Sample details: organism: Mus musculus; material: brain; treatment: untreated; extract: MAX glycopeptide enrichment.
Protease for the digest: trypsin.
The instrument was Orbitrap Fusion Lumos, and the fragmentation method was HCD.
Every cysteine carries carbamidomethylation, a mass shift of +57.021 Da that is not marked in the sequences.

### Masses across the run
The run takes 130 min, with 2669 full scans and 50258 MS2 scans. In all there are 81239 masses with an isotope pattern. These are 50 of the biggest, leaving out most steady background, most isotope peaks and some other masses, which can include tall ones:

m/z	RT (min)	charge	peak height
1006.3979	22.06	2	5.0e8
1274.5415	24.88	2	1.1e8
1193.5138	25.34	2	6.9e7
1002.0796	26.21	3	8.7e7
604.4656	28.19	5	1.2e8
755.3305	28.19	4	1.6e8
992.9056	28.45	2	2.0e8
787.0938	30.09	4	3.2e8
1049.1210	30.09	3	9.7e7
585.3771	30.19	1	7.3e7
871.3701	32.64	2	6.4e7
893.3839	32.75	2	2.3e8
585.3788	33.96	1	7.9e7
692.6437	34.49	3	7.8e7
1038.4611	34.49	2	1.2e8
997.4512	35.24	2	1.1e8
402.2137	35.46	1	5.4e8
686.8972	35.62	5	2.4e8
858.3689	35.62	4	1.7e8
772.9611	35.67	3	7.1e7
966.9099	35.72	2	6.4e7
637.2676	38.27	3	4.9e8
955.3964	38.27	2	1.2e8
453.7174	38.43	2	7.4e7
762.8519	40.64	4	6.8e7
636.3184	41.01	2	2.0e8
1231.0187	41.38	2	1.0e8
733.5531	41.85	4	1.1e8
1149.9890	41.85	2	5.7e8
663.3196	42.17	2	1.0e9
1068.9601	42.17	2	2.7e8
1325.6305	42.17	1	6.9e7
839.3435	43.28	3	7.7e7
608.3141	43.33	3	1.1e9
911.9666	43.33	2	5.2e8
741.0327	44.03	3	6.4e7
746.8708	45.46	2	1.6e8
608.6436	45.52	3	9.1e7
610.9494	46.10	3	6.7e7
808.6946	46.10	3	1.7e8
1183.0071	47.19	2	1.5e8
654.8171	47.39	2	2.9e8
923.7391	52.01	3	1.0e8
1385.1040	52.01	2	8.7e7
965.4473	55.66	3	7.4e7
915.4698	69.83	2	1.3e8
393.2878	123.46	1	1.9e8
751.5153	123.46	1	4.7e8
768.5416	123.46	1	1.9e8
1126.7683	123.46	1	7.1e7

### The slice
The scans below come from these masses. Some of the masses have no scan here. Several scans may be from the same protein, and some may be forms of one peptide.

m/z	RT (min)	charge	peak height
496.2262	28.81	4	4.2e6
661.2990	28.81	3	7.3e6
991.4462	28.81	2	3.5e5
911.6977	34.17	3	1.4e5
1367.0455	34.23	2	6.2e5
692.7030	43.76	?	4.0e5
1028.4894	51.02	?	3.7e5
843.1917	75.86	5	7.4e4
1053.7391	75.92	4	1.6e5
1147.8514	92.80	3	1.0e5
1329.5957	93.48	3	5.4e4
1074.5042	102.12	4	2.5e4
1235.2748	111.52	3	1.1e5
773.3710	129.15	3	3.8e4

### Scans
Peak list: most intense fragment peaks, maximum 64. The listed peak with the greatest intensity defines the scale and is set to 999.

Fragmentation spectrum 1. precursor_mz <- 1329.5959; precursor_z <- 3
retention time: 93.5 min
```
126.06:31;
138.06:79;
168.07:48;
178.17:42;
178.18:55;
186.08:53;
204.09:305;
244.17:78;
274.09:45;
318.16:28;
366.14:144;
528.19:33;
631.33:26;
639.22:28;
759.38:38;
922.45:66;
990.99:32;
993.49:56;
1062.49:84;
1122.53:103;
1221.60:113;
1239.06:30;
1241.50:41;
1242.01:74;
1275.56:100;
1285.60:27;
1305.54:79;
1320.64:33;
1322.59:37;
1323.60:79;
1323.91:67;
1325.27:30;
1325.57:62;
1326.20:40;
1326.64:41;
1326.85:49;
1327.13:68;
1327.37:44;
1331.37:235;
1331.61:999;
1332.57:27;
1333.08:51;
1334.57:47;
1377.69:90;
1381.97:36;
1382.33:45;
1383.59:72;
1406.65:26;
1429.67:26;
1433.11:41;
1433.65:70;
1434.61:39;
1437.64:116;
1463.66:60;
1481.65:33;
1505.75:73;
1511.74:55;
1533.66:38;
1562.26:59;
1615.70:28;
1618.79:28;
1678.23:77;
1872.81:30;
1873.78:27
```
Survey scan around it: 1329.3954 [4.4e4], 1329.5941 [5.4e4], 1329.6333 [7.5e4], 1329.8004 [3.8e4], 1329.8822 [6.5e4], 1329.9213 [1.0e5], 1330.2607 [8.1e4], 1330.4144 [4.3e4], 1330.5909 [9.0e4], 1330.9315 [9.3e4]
Marked peaks: {"y2": 244.17, "y5": 631.33, "y6": 759.38, "y7": 922.45, "y8": 993.49, "y9": 1122.53, "y10": 1221.60, "y12": 1377.69, "y13": 1505.75, "y22^2+": 1275.56, "y23^2+": 1332.57, "b9": 1062.49, "b11": 1323.60, "b12": 1437.64, "b21^2+": 1241.50, "b22^2+": 1305.54, "b24^2+": 1383.59, "b25^2+": 1433.11, "p-NH3^3+": 1323.91}
Call: YEVSHDFAINFNPEDDECEGIQGVVEAYQNCLPK [90%]

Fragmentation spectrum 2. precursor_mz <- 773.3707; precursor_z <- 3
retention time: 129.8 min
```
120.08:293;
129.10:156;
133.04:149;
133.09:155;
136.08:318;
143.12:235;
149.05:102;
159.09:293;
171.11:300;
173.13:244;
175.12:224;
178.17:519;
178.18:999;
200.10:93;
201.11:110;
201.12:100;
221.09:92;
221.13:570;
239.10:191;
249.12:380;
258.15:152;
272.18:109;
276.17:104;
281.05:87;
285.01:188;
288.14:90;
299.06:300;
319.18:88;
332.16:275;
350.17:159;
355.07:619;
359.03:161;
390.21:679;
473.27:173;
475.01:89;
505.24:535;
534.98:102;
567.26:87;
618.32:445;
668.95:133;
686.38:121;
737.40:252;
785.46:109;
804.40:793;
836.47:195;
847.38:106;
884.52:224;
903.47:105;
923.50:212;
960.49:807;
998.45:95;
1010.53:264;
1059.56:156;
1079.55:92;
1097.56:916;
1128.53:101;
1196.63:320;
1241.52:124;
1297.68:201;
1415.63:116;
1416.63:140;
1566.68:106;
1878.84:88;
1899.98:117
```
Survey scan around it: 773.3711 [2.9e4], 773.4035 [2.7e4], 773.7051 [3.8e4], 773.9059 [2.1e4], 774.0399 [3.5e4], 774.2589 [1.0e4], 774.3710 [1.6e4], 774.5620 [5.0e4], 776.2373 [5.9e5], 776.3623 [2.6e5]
Marked peaks: {"y1": 175.12, "y3": 319.18, "y4": 390.21, "y5": 505.24, "y6": 618.32, "y7": 804.40, "y8": 903.47, "y9": 960.49, "y10": 1059.56, "b2": 171.11, "b3": 258.15, "b10": 998.45, "b14": 1415.63, "b12-H2O": 1241.52, "a2": 143.12, "immonium C(cam)": 133.04, "immonium W": 159.09, "b14 isotope": 1416.63}
Call: VASEQSSHATCTVGVWIDAGSR [99%]
Further peaks fit a co-eluting peptide: TFTVSSSVSFQVTR, 2+, precursor 773.40. Ions: b2 249.12, y2 276.17, b3 350.17, y6 737.40, y7 836.47, y8 923.50, y9 1010.53, y10 1097.56, y11 1196.63, y12 1297.68

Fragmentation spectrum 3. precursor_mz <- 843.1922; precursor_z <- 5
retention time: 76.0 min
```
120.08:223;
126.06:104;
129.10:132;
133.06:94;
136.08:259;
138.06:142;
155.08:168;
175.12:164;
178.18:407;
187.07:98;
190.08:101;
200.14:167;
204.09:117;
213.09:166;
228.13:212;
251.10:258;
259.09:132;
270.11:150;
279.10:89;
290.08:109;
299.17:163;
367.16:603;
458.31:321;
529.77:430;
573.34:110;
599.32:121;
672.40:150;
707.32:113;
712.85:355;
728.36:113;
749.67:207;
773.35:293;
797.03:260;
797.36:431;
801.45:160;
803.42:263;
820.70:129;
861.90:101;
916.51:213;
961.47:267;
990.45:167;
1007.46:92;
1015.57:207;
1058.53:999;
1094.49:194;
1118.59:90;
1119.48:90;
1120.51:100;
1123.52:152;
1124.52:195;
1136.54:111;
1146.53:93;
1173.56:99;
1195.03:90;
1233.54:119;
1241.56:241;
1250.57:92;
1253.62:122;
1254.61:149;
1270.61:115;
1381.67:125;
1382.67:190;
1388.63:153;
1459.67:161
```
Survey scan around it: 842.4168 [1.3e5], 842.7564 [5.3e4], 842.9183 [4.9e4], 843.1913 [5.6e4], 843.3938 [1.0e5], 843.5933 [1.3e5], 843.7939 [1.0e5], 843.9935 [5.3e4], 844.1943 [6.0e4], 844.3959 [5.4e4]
Marked peaks: {"y1": 175.12, "y4": 458.31, "y5": 573.34, "y6": 672.40, "y7": 801.45, "y8": 961.47, "y9": 1058.53, "y9^2+": 529.77, "y10": 1173.56, "y11": 1270.61, "y13^2+": 712.85, "b5": 599.32, "b6": 728.36, "b8": 990.45, "b10": 1233.54, "b14^2+": 861.90, "b18^3+": 749.67, "b19^3+": 773.35, "b20^2+": 1195.03, "b20^3+": 797.03, "b21^3+": 820.70, "y15-NH3^2+": 797.36, "b2-NH3^2+": 120.08, "int. PG": 155.08, "int. GE": 187.07, "int. PD": 213.09, "int. EE": 259.09, "int. GPD": 270.11, "int. CE": 290.08, "int. PGPD": 367.16}
Call: RVDIDEFDENKFVDEHEEAAAAAGEPGPDPCEVDGLLR [99%]

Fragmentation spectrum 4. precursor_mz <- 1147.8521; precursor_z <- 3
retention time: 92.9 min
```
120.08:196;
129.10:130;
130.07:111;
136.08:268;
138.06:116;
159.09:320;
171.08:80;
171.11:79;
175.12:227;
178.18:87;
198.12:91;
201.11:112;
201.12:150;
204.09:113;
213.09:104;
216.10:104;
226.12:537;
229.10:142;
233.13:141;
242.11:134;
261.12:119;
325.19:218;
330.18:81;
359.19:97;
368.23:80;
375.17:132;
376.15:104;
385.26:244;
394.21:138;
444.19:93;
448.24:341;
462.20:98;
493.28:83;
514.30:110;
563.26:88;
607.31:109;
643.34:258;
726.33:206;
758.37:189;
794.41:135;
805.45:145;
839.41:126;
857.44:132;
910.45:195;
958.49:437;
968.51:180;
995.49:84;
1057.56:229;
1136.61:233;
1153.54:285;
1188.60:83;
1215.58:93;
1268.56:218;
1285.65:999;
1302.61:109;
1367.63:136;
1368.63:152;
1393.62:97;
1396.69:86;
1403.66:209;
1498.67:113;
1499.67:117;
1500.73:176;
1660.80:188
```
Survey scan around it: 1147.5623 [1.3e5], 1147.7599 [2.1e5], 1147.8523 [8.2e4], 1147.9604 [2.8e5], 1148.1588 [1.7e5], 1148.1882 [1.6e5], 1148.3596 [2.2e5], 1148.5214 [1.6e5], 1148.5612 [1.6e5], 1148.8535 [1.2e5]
Marked peaks: {"y1": 175.12, "y3": 385.26, "y4": 514.30, "y5": 643.34, "y6": 758.37, "y7": 857.44, "y8": 958.49, "y9": 1057.56, "y10": 1188.60, "y11": 1285.65, "y13": 1500.73, "y3-NH3": 368.23, "y12-NH3": 1396.69, "int. SGA": 216.10, "int. SAVT": 359.19, "int. SQPM": 444.19, "immonium F": 120.08, "immonium W": 159.09}
Call: SDGGSGADWSAVTSSQFDWSQPMVTVDEEPLR [90%]
Further peaks fit a co-eluting peptide: LSFTSVGSITSGYSQSSQVFGR, 2+, precursor 1148.07. Ions: b2 201.12, y9 995.49, y11 1215.58, y12 1302.61, y13 1403.66, y16 1660.80

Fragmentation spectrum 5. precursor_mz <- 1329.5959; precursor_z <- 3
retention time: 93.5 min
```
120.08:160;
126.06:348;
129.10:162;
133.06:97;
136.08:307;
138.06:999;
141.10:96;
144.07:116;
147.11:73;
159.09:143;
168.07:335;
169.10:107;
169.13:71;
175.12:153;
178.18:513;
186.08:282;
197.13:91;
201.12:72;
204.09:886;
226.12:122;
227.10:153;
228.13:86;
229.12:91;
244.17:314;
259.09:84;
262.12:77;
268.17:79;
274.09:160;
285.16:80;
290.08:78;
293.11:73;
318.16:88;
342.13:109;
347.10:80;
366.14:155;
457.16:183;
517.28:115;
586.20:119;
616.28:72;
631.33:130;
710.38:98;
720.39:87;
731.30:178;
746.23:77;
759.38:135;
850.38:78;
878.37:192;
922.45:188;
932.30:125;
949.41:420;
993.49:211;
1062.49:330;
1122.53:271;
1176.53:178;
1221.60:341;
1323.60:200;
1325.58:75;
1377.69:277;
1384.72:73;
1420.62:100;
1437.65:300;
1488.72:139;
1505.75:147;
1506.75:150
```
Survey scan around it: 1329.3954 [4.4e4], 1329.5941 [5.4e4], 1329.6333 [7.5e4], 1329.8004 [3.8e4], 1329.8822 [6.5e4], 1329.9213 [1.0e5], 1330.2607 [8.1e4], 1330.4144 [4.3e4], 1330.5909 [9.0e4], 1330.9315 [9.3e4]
Same precursor as scan 1 and at about the same time. Shared peaks include that scan's y5, y6, y7, y8, y9, y10, y12 and y13.
Marked peaks: {"y1": 147.11, "y2": 244.17, "y4": 517.28, "y5": 631.33, "y6": 759.38, "y7": 922.45, "y8": 993.49, "y9": 1122.53, "y10": 1221.60, "y12": 1377.69, "y13": 1505.75, "b2": 293.11, "b5": 616.28, "b6": 731.30, "b7": 878.37, "b8": 949.41, "b9": 1062.49, "b10": 1176.53, "b11": 1323.60, "b12": 1437.65, "y1-H2O": 129.10, "y13-NH3": 1488.72, "b12-NH3": 1420.62, "a7": 850.38, "int. EV-CO": 201.12, "int. PE": 227.10, "int. IN": 228.13, "int. EV": 229.12, "int. NF": 262.12, "int. QGV": 285.16, "int. EC": 290.08, "int. PED": 342.13, "int. CEG": 347.10, "int. PEDD": 457.16, "int. PEDDE": 586.20, "int. PEDDEC": 746.23, "immonium F": 120.08, "immonium Y": 136.08, "y13 isotope": 1506.75}
Call: YEVSHDFAINFNPEDDECEGIQGVVEAYQNCLPK [99%]

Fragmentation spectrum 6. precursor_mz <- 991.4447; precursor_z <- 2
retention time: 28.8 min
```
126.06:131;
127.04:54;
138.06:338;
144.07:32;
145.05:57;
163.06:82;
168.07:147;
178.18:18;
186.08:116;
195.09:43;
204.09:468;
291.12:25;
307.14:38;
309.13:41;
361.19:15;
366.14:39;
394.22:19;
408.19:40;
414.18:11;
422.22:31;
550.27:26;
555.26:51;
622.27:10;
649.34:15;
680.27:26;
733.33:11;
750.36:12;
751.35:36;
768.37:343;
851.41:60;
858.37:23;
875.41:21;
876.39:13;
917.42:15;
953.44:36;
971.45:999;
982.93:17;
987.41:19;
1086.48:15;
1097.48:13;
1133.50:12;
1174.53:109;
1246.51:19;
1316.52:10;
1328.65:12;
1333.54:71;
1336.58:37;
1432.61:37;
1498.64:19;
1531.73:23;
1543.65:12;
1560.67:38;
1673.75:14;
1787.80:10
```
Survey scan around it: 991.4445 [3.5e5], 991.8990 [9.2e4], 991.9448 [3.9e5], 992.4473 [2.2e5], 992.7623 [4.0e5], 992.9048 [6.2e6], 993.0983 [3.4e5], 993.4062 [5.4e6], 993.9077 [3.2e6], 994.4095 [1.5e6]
Marked peaks: {"y7": 858.37, "y8": 987.41, "y9": 1086.48, "y10": 1246.51, "y11": 1333.54, "y12": 1432.61, "y13": 1560.67, "y14": 1673.75, "y15": 1787.80, "b2": 195.09, "b3": 309.13, "b4": 422.22, "b5": 550.27, "b6": 649.34, "y11-NH3": 1316.52, "y13-NH3": 1543.65, "b3-H2O": 291.12, "a4": 394.22, "p-NH3^2+": 982.93}
Call: HGNIQVSCVECSNQHGR [90%]

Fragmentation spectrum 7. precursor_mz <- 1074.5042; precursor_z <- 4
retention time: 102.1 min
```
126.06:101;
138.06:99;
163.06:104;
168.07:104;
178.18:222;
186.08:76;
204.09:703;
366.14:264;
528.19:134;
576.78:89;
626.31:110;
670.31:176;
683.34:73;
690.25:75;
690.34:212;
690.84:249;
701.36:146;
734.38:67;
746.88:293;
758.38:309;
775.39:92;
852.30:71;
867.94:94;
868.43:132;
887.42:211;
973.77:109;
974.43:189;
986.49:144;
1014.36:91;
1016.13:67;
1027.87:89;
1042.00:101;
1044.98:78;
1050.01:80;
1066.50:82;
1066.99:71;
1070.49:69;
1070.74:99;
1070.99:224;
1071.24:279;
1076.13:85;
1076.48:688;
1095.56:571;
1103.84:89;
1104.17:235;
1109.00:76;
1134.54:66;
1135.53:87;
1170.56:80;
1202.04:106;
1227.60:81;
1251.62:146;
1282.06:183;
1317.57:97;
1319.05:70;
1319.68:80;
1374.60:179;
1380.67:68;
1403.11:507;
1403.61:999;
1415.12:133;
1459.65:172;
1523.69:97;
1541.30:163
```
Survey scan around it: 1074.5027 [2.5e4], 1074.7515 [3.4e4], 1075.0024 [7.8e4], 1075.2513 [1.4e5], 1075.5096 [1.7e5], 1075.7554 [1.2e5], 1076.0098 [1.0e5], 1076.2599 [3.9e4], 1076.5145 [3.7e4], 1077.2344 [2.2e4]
Marked peaks: {"y6": 701.36, "y7": 758.38, "y8": 887.42, "y9": 986.49, "y14^2+": 734.38, "y17-H2O^2+": 868.43}
Call: EMQENDASMQNVVFDYLHATAFQGTPLAQ[+0.9840]AVEGPSENVR [10%]; alternatively EMQEN[+0.9840]DASMQNVVFDYLHATAFQGTPLAQAVEGPSENVR [5%]; alternatively EMQENDASMQ[+0.9840]NVVFDYLHATAFQGTPLAQAVEGPSENVR [5%]; alternatively EMQENDASMQN[+0.9840]VVFDYLHATAFQGTPLAQAVEGPSENVR [5%]
Too few site-determining ions to place the modification firmly.

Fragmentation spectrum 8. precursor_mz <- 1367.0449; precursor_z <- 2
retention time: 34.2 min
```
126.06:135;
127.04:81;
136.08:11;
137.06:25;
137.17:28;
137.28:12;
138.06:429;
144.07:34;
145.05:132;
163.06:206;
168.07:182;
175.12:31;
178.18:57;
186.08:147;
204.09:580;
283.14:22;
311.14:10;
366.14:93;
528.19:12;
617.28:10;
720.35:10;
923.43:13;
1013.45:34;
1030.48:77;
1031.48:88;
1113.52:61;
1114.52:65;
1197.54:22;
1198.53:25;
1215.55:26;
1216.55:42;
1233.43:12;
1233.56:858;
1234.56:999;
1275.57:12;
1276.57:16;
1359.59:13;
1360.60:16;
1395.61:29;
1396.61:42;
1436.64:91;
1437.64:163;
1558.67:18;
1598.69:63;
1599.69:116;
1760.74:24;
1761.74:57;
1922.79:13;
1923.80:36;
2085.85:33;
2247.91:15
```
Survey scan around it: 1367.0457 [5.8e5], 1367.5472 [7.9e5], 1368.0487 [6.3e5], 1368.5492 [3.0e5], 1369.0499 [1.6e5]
Marked peaks: {"y1": 175.12, "y6": 720.35, "b2": 311.14, "a2": 283.14, "HexNAc fragment oxonium": 138.06, "HexNAc fragment oxonium": 144.07, "HexNAc-2H2O oxonium": 168.07, "HexNAc-H2O oxonium": 186.08, "HexNAc oxonium": 204.09, "HexHexNAc oxonium": 366.14, "Hex2HexNAc oxonium": 528.19, "Y1^2+": 617.28, "Y0": 1030.48, "Y1": 1233.56, "Y2": 1436.64, "Y3": 1598.69, "Y4": 1760.74, "Y5": 1922.79, "immonium Y": 136.08, "Y0 isotope": 1031.48, "Y1 isotope": 1234.56, "Y3 isotope": 1599.69}
Call: YFANCTVR, glycosylated (about 1703 Da of glycan, composition uncertain) [90%]

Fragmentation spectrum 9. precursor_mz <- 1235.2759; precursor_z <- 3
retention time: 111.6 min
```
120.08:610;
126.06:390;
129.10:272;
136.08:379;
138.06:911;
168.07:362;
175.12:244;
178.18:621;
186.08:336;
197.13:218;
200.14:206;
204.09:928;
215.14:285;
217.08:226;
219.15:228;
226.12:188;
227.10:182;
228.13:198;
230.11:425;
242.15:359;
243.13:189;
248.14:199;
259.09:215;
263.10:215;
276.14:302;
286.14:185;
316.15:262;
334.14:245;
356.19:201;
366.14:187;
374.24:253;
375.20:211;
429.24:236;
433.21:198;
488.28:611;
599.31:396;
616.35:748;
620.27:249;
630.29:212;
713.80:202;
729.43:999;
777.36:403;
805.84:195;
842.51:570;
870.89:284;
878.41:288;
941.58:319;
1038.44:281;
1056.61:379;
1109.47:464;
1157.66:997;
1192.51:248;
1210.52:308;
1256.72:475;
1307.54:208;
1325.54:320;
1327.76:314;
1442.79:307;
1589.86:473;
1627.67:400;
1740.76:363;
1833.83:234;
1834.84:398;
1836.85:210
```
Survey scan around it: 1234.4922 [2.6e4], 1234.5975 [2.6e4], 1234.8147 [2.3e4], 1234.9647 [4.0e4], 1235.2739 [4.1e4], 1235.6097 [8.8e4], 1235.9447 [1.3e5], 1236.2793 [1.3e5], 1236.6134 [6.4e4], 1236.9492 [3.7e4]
Marked peaks: {"y3": 374.24, "y4": 488.28, "y5": 616.35, "y6": 729.43, "y7": 842.51, "y8": 941.58, "y9": 1056.61, "y10": 1157.66, "y11": 1256.72, "y12": 1327.76, "y13": 1442.79, "y14": 1589.86, "b2": 243.13, "b5": 630.29, "b6": 777.36, "b7": 878.41, "b8": 1038.44, "b9": 1109.47, "b10": 1210.52, "b11": 1325.54, "b12^2+": 713.80, "b14": 1627.67, "b15": 1740.76, "b15^2+": 870.89, "y1-H2O": 129.10, "y5-NH3": 599.31, "b10-H2O": 1192.51, "b11-H2O": 1307.54, "a2": 215.14, "int. NI-CO": 200.14, "int. TD": 217.08, "int. NI": 228.13, "int. IQ": 242.15, "int. QF-CO": 248.14, "int. FD": 263.10, "int. QF": 276.14, "int. DAV": 286.14, "int. VTD": 316.15, "int. FDA": 334.14, "int. NIQ": 356.19, "int. QFV": 375.20, "int. TDVI": 429.24, "int. VFDA": 433.21, "immonium F": 120.08, "immonium Y": 136.08}
Call: EIYSHFTCATDTSNIQFVFDAVTDVIIQNNLK [99%]

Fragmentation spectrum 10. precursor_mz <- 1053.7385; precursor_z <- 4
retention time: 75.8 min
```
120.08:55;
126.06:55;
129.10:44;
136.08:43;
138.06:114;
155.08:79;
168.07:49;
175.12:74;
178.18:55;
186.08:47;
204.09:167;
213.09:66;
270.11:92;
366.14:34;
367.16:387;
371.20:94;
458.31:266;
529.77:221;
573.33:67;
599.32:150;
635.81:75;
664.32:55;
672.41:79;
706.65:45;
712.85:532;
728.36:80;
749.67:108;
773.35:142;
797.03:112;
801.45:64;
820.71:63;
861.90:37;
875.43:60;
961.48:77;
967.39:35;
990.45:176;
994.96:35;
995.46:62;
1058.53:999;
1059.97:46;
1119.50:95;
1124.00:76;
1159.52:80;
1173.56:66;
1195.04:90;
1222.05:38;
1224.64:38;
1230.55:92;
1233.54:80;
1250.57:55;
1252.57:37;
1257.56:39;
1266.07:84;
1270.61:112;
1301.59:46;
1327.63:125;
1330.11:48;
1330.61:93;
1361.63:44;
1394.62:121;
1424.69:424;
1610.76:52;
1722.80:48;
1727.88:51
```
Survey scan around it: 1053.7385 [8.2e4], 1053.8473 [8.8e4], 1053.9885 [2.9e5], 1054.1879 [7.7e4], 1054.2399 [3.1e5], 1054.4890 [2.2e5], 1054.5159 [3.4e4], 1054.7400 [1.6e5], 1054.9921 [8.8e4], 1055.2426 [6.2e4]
The same neutral mass as scan 3, at another charge and at about the same time. The peaks in common include that scan's y6, y7, y8, y9, y9^2+, y10, y11 and y13^2+.
Marked peaks: {"y1": 175.12, "y4": 458.31, "y5": 573.33, "y6": 672.41, "y7": 801.45, "y8": 961.48, "y9": 1058.53, "y9^2+": 529.77, "y10": 1173.56, "y11": 1270.61, "y11^2+": 635.81, "y12": 1327.63, "y12^2+": 664.32, "y13": 1424.69, "y13^2+": 712.85, "y15": 1610.76, "b3": 371.20, "b5": 599.32, "b6": 728.36, "b7": 875.43, "b8": 990.45, "b9": 1119.50, "b10": 1233.54, "b11": 1361.63, "b14": 1722.80, "b14^2+": 861.90, "b16^2+": 994.96, "b17^3+": 706.65, "b18^2+": 1124.00, "b18^3+": 749.67, "b19^2+": 1159.52, "b19^3+": 773.35, "b20^2+": 1195.04, "b20^3+": 797.03, "b21^2+": 1230.55, "b21^3+": 820.71, "b22^2+": 1266.07, "b23^2+": 1301.59, "b24^2+": 1330.11, "b25^2+": 1394.62, "b2-NH3^2+": 120.08, "b21-NH3^2+": 1222.05, "b22-NH3^2+": 1257.56, "int. PG": 155.08, "int. PD": 213.09, "int. GPD": 270.11, "int. PGPD": 367.16, "b16^2+ isotope": 995.46, "b24^2+ isotope": 1330.61}
Call: RVDIDEFDENKFVDEHEEAAAAAGEPGPDPCEVDGLLR [99%]

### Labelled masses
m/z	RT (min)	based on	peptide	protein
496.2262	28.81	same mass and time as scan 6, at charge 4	HGNIQVSCVECSNQHGR	Dmxl2
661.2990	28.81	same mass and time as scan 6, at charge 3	HGNIQVSCVECSNQHGR	Dmxl2
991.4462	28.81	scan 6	HGNIQVSCVECSNQHGR	Dmxl2
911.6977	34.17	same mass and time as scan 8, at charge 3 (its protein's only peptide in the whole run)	YFANCTVR carrying about 1703 Da of N-glycan of unsettled composition	Tm2d3 (rests on one peptide)
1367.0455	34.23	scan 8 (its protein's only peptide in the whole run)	YFANCTVR plus an N-glycan near 1703 Da; its composition is open	Tm2d3 (rests on one peptide)
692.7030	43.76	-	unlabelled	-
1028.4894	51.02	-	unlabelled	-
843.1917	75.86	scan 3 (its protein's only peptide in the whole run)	RVDIDEFDENKFVDEHEEAAAAAGEPGPDPCEVDGLLR	Arpc5l (rests on one peptide)
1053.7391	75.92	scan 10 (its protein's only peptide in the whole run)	RVDIDEFDENKFVDEHEEAAAAAGEPGPDPCEVDGLLR	Arpc5l (rests on one peptide)
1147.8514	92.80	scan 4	SDGGSGADWSAVTSSQFDWSQPMVTVDEEPLR	Dmxl2
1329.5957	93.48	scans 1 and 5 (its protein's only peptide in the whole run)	YEVSHDFAINFNPEDDECEGIQGVVEAYQNCLPK	Cpne7 (rests on one peptide)
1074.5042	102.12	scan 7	EMQENDASMQNVVFDYLHATAFQGTPLAQ[+0.9840]AVEGPSENVR (only a guess)	Uqcrc1, if the peptide is right
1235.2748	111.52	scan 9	EIYSHFTCATDTSNIQFVFDAVTDVIIQNNLK	Gnaz
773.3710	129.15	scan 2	VASEQSSHATCTVGVWIDAGSR	Uqcrc1

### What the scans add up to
- Scans 4 and 6: 2 peptides of DmX-like protein 2 (Dmxl2, Q8BPN8). These scans cover residues 55-71 and 1943-1974 of its 3032 residues.